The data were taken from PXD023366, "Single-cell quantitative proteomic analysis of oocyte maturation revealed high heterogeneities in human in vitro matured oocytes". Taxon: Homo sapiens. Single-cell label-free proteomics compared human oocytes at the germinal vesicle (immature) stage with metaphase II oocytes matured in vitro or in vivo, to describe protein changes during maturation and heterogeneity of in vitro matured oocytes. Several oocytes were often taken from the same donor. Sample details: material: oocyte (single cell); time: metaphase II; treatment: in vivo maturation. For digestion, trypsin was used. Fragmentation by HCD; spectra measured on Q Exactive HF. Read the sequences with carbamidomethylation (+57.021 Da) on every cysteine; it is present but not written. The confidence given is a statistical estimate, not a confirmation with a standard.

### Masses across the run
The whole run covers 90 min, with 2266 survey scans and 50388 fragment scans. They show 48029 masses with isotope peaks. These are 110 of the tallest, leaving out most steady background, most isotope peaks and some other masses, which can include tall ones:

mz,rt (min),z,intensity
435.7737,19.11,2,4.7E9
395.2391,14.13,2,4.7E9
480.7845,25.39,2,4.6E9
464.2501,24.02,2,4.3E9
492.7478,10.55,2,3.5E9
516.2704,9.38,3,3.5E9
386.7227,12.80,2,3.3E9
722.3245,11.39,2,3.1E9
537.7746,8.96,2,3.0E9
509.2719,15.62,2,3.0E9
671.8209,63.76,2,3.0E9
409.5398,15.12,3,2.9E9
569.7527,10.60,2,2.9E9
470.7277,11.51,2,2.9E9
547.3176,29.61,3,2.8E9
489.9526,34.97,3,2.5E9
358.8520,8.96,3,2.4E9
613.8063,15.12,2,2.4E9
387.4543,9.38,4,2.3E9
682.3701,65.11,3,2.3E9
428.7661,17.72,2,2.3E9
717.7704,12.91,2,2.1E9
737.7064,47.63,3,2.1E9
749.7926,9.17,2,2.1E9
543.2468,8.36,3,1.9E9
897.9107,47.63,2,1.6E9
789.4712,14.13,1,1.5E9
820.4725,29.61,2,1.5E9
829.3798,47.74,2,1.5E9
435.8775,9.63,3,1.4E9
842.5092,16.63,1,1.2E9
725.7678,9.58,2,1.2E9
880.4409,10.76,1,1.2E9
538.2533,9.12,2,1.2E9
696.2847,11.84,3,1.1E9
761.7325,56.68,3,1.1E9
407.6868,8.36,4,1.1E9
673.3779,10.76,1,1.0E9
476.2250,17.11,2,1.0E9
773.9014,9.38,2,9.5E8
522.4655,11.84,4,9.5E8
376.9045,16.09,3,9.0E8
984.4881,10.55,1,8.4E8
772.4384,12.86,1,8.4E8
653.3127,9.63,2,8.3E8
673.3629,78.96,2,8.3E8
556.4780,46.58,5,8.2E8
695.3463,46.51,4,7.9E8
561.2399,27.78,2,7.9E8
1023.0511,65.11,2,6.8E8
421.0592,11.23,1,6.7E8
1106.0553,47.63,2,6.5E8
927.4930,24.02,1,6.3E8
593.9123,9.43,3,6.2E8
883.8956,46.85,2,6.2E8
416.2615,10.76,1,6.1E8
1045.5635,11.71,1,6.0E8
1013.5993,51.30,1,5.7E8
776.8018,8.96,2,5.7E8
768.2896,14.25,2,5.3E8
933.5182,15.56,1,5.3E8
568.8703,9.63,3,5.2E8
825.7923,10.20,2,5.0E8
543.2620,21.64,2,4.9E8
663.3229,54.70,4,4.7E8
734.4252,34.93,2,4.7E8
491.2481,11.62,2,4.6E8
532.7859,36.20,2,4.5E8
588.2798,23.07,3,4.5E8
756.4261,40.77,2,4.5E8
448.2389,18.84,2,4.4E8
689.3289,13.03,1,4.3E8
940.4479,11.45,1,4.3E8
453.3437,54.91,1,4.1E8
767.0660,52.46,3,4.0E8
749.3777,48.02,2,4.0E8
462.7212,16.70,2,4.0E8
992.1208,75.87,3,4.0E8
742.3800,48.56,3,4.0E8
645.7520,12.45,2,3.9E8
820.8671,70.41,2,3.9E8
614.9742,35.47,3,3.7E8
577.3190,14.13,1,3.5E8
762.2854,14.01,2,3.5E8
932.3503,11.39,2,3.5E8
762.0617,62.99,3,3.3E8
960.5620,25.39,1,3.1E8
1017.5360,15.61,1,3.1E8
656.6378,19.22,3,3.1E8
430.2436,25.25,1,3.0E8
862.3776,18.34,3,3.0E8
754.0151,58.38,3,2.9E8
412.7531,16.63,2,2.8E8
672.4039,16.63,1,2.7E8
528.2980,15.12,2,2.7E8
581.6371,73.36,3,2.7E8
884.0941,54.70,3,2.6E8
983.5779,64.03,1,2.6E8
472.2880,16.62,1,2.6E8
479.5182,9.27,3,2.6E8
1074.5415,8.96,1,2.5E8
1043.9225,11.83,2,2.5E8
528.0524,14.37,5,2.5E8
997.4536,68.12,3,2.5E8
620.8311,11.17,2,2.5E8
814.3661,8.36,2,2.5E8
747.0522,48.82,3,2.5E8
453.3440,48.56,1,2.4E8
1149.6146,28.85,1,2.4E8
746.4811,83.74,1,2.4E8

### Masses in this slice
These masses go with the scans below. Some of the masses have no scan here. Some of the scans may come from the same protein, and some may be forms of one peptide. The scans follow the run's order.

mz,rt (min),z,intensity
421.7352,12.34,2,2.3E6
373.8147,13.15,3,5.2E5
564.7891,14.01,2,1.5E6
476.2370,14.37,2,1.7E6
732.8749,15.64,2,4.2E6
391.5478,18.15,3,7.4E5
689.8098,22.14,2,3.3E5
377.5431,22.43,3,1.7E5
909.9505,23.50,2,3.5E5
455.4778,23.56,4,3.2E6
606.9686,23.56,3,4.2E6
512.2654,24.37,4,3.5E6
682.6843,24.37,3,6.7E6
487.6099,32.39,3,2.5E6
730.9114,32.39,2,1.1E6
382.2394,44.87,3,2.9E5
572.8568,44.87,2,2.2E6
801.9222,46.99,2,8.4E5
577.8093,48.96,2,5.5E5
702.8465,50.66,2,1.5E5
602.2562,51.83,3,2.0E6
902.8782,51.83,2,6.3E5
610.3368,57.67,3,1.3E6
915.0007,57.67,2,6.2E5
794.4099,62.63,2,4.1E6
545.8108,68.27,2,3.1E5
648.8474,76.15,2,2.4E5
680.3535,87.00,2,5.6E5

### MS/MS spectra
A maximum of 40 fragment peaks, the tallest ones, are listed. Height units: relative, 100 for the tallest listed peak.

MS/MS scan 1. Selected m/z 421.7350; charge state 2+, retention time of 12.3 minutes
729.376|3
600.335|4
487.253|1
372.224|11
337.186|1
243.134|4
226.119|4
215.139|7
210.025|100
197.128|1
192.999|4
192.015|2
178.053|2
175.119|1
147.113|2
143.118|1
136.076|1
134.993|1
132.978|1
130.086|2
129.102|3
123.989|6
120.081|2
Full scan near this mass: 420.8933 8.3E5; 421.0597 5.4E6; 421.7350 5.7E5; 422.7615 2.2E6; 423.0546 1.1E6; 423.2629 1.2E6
Annotation:
y1 +K	147.113
y3 +PQ	372.224
y4 +D	487.253
y5 +I	600.335
y6 +E	729.376
b2 +LE	243.134
y1-18	129.102
y1-17	130.086
a2	215.139
Potential peptides:
1. LEIDPQK (confidence 99%)
From: Acetyl-CoA acetyltransferase, mitochondrial (ACAT1, P24752)

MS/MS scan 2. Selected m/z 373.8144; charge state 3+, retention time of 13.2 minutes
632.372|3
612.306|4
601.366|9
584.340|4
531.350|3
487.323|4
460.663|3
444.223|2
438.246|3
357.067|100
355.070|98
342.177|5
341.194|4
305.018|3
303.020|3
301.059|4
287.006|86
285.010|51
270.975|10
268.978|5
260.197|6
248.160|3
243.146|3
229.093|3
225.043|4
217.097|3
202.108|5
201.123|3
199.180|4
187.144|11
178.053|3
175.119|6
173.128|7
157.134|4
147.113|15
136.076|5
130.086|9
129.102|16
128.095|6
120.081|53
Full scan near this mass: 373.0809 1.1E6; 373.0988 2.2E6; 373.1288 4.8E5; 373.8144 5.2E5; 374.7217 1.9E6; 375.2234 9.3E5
Annotation: no assignments
Potential peptides: unassigned

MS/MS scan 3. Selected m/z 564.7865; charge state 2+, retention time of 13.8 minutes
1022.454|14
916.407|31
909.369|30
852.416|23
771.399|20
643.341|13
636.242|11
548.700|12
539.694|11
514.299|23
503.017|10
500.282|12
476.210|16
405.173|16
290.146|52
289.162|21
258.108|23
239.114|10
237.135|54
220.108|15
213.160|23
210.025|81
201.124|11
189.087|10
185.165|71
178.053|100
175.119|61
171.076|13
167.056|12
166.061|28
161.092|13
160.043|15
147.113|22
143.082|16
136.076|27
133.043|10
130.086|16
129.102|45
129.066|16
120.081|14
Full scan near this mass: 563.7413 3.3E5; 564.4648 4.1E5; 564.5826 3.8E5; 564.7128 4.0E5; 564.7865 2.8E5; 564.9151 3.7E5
Annotation:
y1 +K	147.113
y8	916.407
b2 +VI	213.160
y1-18	129.102
y1-17	130.086
y8-64	852.416
a2	185.165
imm. Y	136.076
Potential peptides:
1. VISSGYEM[Oxidation]VK (confidence 60%)
From: L-lactate dehydrogenase A-like 6A (LDHAL6A, Q6ZMR3), if the peptide is right

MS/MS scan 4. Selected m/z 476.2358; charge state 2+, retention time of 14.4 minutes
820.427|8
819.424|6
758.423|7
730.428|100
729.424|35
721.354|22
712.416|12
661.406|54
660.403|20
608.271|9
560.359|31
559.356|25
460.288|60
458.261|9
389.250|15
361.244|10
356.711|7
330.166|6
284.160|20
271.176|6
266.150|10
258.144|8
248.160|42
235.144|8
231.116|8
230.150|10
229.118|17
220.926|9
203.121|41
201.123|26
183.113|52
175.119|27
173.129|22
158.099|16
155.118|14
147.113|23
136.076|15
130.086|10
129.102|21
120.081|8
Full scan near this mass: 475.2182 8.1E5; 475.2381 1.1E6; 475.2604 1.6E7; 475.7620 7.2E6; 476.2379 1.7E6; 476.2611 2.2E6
Annotation:
y1 +K	147.113
y5	608.271
y6 +L	721.354
y7 +V	820.427
b2 +MV	231.116
y1-18	129.102
y1-17	130.086
y2-18	258.144
a2	203.121
Potential peptides:
1. MVLSNMEK (confidence 99%)
From: Inositol monophosphatase 1 (IMPA1, P29218)

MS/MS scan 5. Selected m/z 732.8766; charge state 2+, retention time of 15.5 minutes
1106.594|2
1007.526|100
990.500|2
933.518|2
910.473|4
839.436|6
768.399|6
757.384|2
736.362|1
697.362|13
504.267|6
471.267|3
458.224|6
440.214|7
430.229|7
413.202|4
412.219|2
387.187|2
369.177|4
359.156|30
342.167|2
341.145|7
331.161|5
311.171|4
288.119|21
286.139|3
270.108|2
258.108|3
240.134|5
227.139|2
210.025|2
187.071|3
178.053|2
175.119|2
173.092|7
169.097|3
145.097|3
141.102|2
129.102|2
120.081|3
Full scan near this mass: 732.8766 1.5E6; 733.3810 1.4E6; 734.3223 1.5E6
Annotation:
y1 +R	175.119
y4 +QAP	471.267
y8	839.436
y9 +A	910.473
y10 +P	1007.526
y10^2	504.267
y11 +V	1106.594
b2 +TA	173.092
b3 +D	288.119
b4 +A	359.156
b5 +V	458.224
y10-17	990.500
b3-18	270.108
b4-18	341.145
b5-18	440.214
a2	145.097
a4	331.161
a5	430.229
internal-PA-28	141.102
internal-PA	169.097
internal-AD	187.071
internal-PAA	240.134
internal-EQ	258.108
internal-DAV	286.139
internal-PAAA	311.171
internal-AAPE	369.177
Potential peptides:
1. TADAVPAAAPEQAPR (confidence 99%)
From: Cyclin-I2 (CCNI2, Q6ZMN8)

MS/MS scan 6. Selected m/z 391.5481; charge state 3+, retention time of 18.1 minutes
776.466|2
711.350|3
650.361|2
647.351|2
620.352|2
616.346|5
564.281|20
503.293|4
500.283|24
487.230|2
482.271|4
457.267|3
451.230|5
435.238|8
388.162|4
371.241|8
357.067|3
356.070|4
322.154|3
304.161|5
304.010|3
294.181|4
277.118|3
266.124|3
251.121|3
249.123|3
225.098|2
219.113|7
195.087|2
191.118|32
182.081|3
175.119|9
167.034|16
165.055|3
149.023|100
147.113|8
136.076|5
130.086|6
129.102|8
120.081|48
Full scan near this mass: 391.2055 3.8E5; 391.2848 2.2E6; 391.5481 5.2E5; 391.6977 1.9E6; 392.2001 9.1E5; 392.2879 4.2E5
Annotation:
y1 +K	147.113
y2 +F	294.181
y6	776.466
y7^2 +H	457.267
y1-18	129.102
y1-17	130.086
imm. F	120.081
Potential peptides:
1. MAGHQLLQFK (confidence 65%)
From: Cyclin-I2 (CCNI2, Q6ZMN8), if the peptide is right

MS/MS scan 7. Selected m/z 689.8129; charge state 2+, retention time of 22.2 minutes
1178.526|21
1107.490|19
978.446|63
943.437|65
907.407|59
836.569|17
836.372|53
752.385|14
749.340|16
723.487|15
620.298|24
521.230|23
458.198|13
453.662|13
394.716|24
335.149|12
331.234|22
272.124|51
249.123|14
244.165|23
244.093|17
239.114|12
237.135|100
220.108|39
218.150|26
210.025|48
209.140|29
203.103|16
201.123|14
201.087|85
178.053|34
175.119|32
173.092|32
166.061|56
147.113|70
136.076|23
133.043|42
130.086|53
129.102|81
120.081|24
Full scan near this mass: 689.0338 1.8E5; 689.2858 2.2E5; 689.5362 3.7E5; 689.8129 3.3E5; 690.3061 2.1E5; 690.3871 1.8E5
Annotation:
y1 +R	175.119
y2 +C	335.149
y3 +W	521.230
y4 +V	620.298
y5 +E	749.340
y6 +S	836.372
y7 +A	907.407
y8 +A	978.446
y9 +E	1107.490
y10 +A	1178.526
b2 +AE	201.087
b3 +A	272.124
a2	173.092
imm. C(cam)	133.043
Potential peptides:
1. AEAEAASEVWCR (confidence 90%)
From: Arf-GAP domain and FG repeat-containing protein 2 (AGFG2, O95081)

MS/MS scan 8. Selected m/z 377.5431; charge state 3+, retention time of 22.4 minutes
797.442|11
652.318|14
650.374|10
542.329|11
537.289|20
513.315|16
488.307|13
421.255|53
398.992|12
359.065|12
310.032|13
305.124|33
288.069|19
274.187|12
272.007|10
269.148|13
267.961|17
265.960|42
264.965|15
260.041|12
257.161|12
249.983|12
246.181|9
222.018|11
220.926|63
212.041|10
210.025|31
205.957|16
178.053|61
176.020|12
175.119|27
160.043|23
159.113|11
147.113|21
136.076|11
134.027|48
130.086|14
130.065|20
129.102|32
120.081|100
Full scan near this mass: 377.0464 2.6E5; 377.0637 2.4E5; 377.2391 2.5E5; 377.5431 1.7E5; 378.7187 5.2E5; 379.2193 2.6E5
Annotation:
y1 +R	175.119
y4 +HQP	537.289
y4^2	269.148
y5 +I	650.374
y6 +F	797.442
imm. F	120.081
Potential peptides:
1. FSVFIHQPR (confidence 98%)
From: UPF0415 protein C7orf25 (C7orf25, Q9BPX7)

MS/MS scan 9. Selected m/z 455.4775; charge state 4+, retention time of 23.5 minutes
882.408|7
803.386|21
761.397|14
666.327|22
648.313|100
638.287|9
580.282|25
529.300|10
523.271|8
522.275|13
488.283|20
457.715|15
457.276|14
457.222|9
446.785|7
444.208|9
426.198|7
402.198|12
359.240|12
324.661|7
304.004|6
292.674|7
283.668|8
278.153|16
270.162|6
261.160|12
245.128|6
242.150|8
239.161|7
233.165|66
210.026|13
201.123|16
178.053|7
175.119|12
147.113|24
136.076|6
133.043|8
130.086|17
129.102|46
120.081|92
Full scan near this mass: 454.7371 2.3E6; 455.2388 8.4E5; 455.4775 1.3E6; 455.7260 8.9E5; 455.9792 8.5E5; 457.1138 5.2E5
Annotation:
y1 +K	147.113
y2 +M	278.153
y4 +PF	522.275
y6 +GS	666.327
y7 +H	803.386
y7^2	402.198
y10^2 +DLQ	580.282
b5	529.300
y1-18	129.102
y1-17	130.086
y6-18	648.313
y6-18^2	324.661
y8-18^2	457.222
y8-17^2	457.715
internal-LQ	242.150
internal-PF	245.128
imm. F	120.081
Potential peptides:
1. LKGETMDLQHGSPFMK (confidence 90%)
From: L-lactate dehydrogenase A-like 6A (LDHAL6A, Q6ZMR3)

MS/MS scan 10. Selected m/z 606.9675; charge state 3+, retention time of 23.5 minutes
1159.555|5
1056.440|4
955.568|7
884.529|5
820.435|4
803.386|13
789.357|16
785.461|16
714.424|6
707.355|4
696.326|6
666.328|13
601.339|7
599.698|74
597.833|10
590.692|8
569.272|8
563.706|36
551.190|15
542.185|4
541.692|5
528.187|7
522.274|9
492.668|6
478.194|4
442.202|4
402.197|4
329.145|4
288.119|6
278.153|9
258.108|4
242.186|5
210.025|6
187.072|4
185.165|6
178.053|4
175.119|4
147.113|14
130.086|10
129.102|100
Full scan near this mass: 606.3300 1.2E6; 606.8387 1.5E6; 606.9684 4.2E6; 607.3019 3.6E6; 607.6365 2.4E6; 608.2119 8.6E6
The same neutral mass as scan 9, at another charge and at about the same time. The peaks in common include scan 9's y1, y2, y4, y6, y7 and y7^2.
Annotation:
y1 +K	147.113
y2 +M	278.153
y4 +PF	522.274
y6 +GS	666.328
y7 +H	803.386
y7^2	402.197
y10 +DLQ	1159.555
y12^2 +TM	696.326
y14^2 +GE	789.357
y15^3 +K	569.272
b2 +LK	242.186
y1-18	129.102
y1-17	130.086
internal-GET	288.119
Potential peptides:
1. LKGETMDLQHGSPFMK (confidence 99%)
From: L-lactate dehydrogenase A-like 6A (LDHAL6A, Q6ZMR3)

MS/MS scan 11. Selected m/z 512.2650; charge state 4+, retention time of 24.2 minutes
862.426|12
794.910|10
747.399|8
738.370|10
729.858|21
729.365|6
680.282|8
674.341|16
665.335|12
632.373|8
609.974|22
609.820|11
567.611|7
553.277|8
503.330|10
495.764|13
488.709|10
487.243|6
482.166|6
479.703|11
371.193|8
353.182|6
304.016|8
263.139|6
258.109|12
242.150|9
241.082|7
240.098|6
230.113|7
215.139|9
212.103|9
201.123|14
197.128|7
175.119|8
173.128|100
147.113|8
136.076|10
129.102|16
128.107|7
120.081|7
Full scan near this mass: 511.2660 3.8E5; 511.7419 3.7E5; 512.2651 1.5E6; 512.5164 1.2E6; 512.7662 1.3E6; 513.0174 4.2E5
Annotation:
y1 +K	147.113
y4 +SLR	503.330
y5 +E	632.373
y6 +D	747.399
y7 +D	862.426
y8^2 +K	495.764
y9^2 +D	553.277
y10^2 +L	609.820
y11^2 +E	674.341
y12^2 +Q	738.370
y13^2 +I	794.910
b2 +SI	201.123
y1-18	129.102
y11-18^2	665.335
y12-18^2	729.365
y12-17^2	729.858
a2	173.128
internal-QE-28	230.113
internal-QE-18	240.098
internal-IQ	242.150
internal-QE	258.109
internal-IQE-18	353.182
internal-IQE	371.193
Potential peptides:
1. SIQEIQELDKDDESLRK (confidence 99%)
From: Rho GDP-dissociation inhibitor 1 (ARHGDIA, P52565)

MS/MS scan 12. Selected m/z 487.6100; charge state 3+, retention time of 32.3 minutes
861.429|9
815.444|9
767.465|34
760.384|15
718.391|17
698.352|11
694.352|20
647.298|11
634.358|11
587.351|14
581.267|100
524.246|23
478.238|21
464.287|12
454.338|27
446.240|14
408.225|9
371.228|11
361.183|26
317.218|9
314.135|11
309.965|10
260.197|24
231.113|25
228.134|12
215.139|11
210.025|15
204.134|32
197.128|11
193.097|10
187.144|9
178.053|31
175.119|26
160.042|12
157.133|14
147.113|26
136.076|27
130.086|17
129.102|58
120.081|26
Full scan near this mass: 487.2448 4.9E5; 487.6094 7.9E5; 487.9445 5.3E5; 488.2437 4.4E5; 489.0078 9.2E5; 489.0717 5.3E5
Annotation:
y1 +R	175.119
y3 +GE	361.183
y4 +Y	524.246
y5 +G	581.267
y6 +L	694.352
b4	454.338
b7 +PSE	767.465
internal-PSE	314.135
imm. Y	136.076
Potential peptides:
1. KLVIPSELGYGER (confidence 99%)
From: Peptidyl-prolyl cis-trans isomerase FKBP2 (FKBP2, P26885)

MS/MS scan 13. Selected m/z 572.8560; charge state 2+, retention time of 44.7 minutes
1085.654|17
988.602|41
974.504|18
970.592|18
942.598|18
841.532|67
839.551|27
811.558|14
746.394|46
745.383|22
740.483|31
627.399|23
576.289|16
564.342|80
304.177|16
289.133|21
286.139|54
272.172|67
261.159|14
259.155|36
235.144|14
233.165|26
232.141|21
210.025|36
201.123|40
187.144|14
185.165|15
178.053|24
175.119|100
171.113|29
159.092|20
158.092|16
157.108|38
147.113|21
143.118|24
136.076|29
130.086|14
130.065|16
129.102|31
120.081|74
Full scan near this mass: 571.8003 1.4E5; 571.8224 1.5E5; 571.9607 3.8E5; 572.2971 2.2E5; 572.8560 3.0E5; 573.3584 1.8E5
Annotation:
y1 +R	175.119
y7	841.532
y8 +F	988.602
b2 +RF	304.177
b5 +PII	627.399
b6 +L	740.483
b7 +V	839.551
b8 +M	970.592
y1-18	157.108
y1-17	158.092
y2-17	289.133
a7	811.558
a8	942.598
prec-17^2	564.342
imm. F	120.081
Potential peptides:
1. RFPIILVMR (confidence 99%)
From: Oocyte-secreted protein 4A (OOSP4A, A0A2R8YFL7)

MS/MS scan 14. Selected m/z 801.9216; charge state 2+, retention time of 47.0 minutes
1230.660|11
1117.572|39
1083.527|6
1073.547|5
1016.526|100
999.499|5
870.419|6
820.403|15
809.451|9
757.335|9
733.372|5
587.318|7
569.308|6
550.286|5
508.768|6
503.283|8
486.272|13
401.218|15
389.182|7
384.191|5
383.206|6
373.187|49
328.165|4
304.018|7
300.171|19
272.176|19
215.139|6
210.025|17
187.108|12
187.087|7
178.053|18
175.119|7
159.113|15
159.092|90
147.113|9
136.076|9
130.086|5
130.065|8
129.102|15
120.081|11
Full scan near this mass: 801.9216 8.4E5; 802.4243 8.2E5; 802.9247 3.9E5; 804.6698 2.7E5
Annotation:
y1 +K	147.113
y4 +NEI	503.283
y6 +TE	733.372
y7 +S	820.403
y9 +PV	1016.526
y9^2	508.768
y10 +T	1117.572
y11 +L	1230.660
b2 +SV	187.108
b3 +W	373.187
b4 +L	486.272
b5 +T	587.318
y1-18	129.102
y1-17	130.086
y9-17	999.499
y10-18^2	550.286
b5-18	569.308
a2	159.113
internal-LT	215.139
internal-WL-28	272.176
internal-WL	300.171
internal-WLT-18	383.206
internal-WLT	401.218
imm. W	159.092
Potential peptides:
1. SVWLTPVSTENEIK (confidence 99%)
From: Oocyte-secreted protein 2 (OOSP2, Q86WS3)

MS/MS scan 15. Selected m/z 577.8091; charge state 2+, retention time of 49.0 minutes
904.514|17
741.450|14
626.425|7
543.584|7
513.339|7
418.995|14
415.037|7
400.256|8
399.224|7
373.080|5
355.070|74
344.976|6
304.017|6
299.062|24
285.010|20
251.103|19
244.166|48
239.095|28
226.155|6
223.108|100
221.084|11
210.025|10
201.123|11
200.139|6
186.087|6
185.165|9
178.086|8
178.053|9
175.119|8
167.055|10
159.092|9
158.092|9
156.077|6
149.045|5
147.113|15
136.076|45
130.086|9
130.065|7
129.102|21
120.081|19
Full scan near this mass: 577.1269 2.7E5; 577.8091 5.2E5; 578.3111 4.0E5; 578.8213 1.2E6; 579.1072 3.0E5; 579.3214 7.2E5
Annotation:
y1 +K	147.113
y2 +P	244.166
y4 +GV	400.256
y5 +L	513.339
y6 +I	626.425
y7 +D	741.450
y8 +Y	904.514
b2 +SY	251.103
y1-18	129.102
y1-17	130.086
y2-18	226.155
a2	223.108
internal-DILG	399.224
imm. Y	136.076
Potential peptides:
1. SYYDILGVPK (confidence 99%)
From: DnaJ homolog subfamily B member 9 (DNAJB9, Q9UBS3)

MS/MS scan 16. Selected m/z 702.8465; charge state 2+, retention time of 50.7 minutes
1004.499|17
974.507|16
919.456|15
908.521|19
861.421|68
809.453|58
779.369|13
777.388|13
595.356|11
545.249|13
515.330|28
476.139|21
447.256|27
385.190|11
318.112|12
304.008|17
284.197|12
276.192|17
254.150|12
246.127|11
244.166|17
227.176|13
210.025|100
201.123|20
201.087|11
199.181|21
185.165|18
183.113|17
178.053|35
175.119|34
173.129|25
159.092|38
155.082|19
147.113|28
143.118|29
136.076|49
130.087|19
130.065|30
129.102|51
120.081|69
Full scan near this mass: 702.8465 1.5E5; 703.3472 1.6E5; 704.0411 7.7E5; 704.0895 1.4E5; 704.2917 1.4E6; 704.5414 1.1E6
Annotation:
y8	1004.499
b2 +IS	201.123
y4-18	545.249
b2-18	183.113
b3-18	254.150
a2	173.129
a3	244.166
imm. F	120.081
imm. Y	136.076
Potential peptides:
1. ISAEEALQHPYF (confidence 60%)
From: Cyclin-dependent kinase 5 (CDK5, Q00535), if the peptide is right

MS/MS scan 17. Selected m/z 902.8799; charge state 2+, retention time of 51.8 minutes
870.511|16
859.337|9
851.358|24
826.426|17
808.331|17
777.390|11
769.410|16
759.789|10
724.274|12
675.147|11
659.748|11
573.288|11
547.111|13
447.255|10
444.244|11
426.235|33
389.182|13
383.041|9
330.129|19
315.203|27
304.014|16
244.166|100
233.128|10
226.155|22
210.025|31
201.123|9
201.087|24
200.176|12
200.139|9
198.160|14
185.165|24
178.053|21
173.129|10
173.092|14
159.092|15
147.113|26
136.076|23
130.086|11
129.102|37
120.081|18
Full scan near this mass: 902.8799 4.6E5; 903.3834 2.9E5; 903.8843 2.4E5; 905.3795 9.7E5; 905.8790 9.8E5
Annotation:
y1 +K	147.113
y2 +P	244.166
y3 +A	315.203
y4 +E	444.244
y5 +E	573.288
y7 +PV	769.410
b2 +AE	201.087
b3 +E[Cation:Fe]	383.041
b5 +YE	675.147
y1-18	129.102
y1-17	130.086
y2-18	226.155
y4-18	426.235
a2	173.092
internal-EEA	330.129
imm. F	120.081
imm. Y	136.076
Potential peptides:
1. AEEYEFLTPVEEAPK with an iron(III) ion in place of three protons (+52.911 Da) (unlocalised) (confidence 90%)
From: Rho GDP-dissociation inhibitor 1 (ARHGDIA, P52565)

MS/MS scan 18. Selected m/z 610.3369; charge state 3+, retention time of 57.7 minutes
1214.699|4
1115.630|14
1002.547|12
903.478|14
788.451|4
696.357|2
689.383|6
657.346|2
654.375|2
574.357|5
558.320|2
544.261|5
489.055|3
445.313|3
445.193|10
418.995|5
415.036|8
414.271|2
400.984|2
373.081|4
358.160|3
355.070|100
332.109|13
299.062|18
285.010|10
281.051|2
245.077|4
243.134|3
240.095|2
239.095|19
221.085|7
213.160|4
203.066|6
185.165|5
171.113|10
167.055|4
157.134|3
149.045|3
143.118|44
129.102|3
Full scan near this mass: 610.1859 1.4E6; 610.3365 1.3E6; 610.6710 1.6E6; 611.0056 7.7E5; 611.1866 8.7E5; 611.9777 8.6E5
Annotation:
y4	445.313
y5 +E	574.357
y6 +D	689.383
y7 +V	788.451
y8 +D	903.478
y9 +V	1002.547
y10 +L	1115.630
y10^2	558.320
y11 +V	1214.699
b2 +GL	171.113
y1-18	129.102
b7-18	696.357
a2	143.118
internal-SDE	332.109
internal-DEL	358.160
internal-LSDE	445.193
Potential peptides:
1. GLSDELVLVDVDEGKLK (confidence 99%)
From: L-lactate dehydrogenase A-like 6A (LDHAL6A, Q6ZMR3)

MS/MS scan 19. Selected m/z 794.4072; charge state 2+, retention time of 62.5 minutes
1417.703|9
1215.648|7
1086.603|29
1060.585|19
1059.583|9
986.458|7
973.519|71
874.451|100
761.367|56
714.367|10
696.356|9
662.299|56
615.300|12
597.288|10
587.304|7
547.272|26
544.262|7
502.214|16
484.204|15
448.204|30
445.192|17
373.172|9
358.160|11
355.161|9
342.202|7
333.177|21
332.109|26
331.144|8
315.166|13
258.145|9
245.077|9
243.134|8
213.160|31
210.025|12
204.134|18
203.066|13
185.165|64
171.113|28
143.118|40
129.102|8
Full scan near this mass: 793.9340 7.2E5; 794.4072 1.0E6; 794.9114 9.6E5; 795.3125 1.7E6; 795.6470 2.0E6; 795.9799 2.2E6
Compared with scan 18, the neutral mass is about 241.19 Da lighter. Recurring here: that scan's b2. Shifted by that mass: that scan's y5 to 333.177 (y3 here), y6 to 448.204 (y4 here), y7 to 547.272 (y5 here), y8 to 662.299 (y6 here), y9 to 761.367 (y7 here).
Annotation:
y2 +GK	204.134
y3 +E	333.177
y4 +D	448.204
y5 +V	547.272
y6 +D	662.299
y7 +V	761.367
y8 +L	874.451
y9 +V	973.519
y10 +L	1086.603
y11 +E	1215.648
y13 +SD	1417.703
b2 +GL	171.113
b3 +S	258.145
b4 +D	373.172
b5 +E	502.214
b6 +L	615.300
b7 +V	714.367
y1-18	129.102
y3-18	315.166
b4-18	355.161
b5-18	484.204
b6-18	597.288
b7-18	696.356
a2	143.118
a6	587.304
internal-LV-28	185.165
internal-SD	203.066
internal-LV	213.160
internal-EL	243.134
internal-DE	245.077
internal-SDE	332.109
internal-ELV	342.202
internal-DEL	358.160
internal-LSDE	445.192
Potential peptides:
1. GLSDELVLVDVDEGK (confidence 99%)
From: L-lactate dehydrogenase A-like 6A (LDHAL6A, Q6ZMR3)

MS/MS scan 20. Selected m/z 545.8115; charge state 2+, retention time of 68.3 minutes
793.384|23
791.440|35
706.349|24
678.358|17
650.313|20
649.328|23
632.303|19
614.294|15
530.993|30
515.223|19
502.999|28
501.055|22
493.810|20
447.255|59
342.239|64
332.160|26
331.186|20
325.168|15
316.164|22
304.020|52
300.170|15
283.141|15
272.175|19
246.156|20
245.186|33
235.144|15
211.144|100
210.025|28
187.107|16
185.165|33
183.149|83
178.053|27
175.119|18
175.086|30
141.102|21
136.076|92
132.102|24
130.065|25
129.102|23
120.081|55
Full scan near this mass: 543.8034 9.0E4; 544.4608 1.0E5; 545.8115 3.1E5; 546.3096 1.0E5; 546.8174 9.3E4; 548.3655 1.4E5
Annotation:
y1 +L	132.102
y2 +L	245.186
y3 +P	342.239
b2 +VS	187.107
b6	650.313
b3-18	332.160
b6-18	632.303
imm. Y	136.076
Potential peptides:
1. VSYVNSVPLL (confidence 99%)
From: Oocyte-secreted protein 4A (OOSP4A, A0A2R8YFL7)

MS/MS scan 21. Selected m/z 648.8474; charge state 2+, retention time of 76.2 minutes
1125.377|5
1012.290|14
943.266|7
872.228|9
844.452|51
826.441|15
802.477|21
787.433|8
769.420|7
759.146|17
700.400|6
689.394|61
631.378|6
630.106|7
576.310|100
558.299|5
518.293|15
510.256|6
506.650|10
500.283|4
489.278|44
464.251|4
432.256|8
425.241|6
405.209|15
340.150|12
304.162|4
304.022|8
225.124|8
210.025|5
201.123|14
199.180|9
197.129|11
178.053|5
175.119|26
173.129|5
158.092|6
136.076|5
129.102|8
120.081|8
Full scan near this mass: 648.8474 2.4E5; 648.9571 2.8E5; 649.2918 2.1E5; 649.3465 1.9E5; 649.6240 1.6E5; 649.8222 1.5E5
Annotation:
y1 +R	175.119
y3 +ET	405.209
b4	518.293
b5 +I	631.378
y1-17	158.092
b4-18	500.283
b6-18	700.400
b7-18	787.433
a2	199.180
imm. Y	136.076
Potential peptides:
1. LIYQISSSETR (confidence 50%)
2. VEQHVVDGKER via the M+1 peak (confidence 10%)
Different peptides fit this precursor.
From: Squalene monooxygenase (SQLE, Q14534), if the peptide is right

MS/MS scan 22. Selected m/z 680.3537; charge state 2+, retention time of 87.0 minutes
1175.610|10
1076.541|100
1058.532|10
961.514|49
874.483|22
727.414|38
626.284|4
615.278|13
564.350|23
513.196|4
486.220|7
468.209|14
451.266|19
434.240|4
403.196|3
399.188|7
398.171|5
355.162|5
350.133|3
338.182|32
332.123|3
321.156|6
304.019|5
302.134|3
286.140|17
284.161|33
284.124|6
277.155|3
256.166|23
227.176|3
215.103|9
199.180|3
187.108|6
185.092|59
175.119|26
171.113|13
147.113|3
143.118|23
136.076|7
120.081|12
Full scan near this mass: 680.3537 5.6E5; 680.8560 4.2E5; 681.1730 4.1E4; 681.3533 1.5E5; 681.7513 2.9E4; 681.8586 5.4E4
Annotation:
y1 +R	175.119
y2 +Y	338.182
y3 +L	451.266
y4 +L	564.350
y5 +Y	727.414
y6 +F	874.483
y7 +S	961.514
y8 +D	1076.541
y9 +V	1175.610
b2 +[Acetyl]-AA	185.092
b3 +V	284.161
b4 +D	399.188
b5 +S	486.220
y2-17	321.156
y3-17	434.240
y8-18	1058.532
b5-18	468.209
b6-18	615.278
a3	256.166
internal-AV-28	143.118
internal-AV	171.113
internal-VD-28	187.108
internal-LL-28	199.180
internal-VD	215.103
internal-LL	227.176
internal-YL	277.155
internal-VDS-18	284.124
internal-AVD	286.140
internal-VDS	302.134
internal-DSF-18	332.123
internal-DSF	350.133
internal-SFY	398.171
internal-DSFY	513.196
imm. F	120.081
imm. Y	136.076
Potential peptides:
1. [Acetyl]-AAVDSFYLLYR (confidence 99%)
From: Inactive hydroxysteroid dehydrogenase-like protein 1 (HSDL1, Q3SXM5)

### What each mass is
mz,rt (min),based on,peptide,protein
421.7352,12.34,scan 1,LEIDPQK,ACAT1
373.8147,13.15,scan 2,unknown,-
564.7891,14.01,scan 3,VISSGYEM[Oxidation]VK (uncertain),"LDHAL6A, if the peptide is right"
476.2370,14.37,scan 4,MVLSNMEK,IMPA1
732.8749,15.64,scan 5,TADAVPAAAPEQAPR,CCNI2
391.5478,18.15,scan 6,MAGHQLLQFK (uncertain),"CCNI2, if the peptide is right"
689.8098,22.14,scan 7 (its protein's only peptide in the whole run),AEAEAASEVWCR,AGFG2 (rests on one peptide)
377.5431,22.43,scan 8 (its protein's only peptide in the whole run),FSVFIHQPR,C7orf25 (rests on one peptide)
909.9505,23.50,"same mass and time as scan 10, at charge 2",LKGETMDLQHGSPFMK,LDHAL6A
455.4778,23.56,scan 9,LKGETMDLQHGSPFMK,LDHAL6A
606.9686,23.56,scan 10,LKGETMDLQHGSPFMK,LDHAL6A
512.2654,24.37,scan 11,SIQEIQELDKDDESLRK,ARHGDIA
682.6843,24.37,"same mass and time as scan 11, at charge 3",SIQEIQELDKDDESLRK,ARHGDIA
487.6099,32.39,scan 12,KLVIPSELGYGER,FKBP2
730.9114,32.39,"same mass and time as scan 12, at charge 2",KLVIPSELGYGER,FKBP2
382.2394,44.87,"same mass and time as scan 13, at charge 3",RFPIILVMR,OOSP4A
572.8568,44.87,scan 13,RFPIILVMR,OOSP4A
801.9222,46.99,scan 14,SVWLTPVSTENEIK,OOSP2
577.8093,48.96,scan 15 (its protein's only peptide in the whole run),SYYDILGVPK,DNAJB9 (rests on one peptide)
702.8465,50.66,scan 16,ISAEEALQHPYF (uncertain),"CDK5, if the peptide is right"
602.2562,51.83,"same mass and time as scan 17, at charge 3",AEEYEFLTPVEEAPK + an iron(III) ion in place of three protons (+52.911 Da) (site open),ARHGDIA
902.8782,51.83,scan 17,AEEYEFLTPVEEAPK with an iron(III) ion in place of three protons (+52.911 Da); the site is not settled,ARHGDIA
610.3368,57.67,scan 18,GLSDELVLVDVDEGKLK,LDHAL6A
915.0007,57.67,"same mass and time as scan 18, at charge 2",GLSDELVLVDVDEGKLK,LDHAL6A
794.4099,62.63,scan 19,GLSDELVLVDVDEGK,LDHAL6A
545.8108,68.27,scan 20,VSYVNSVPLL,OOSP4A
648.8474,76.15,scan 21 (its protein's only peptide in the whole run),LIYQISSSETR (only a guess),"SQLE, if the peptide is right (rests on one peptide)"
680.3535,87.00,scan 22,[Acetyl]-AAVDSFYLLYR,HSDL1

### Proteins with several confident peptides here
- Scans 9, 10, 18 and 19: 3 peptides of L-lactate dehydrogenase A-like 6A (LDHAL6A, Q6ZMR3). These scans cover residues 43-73 of its 332 residues. Scan 3 may belong here too.
- Scans 11 and 17: 2 peptides of Rho GDP-dissociation inhibitor 1 (ARHGDIA, P52565). These scans cover residues 34-50 and 153-167 of its 204 residues.
- Scans 13 and 20: 2 peptides of Oocyte-secreted protein 4A (OOSP4A, A0A2R8YFL7). These scans cover residues 116-124 and 157-166 of its 184 residues.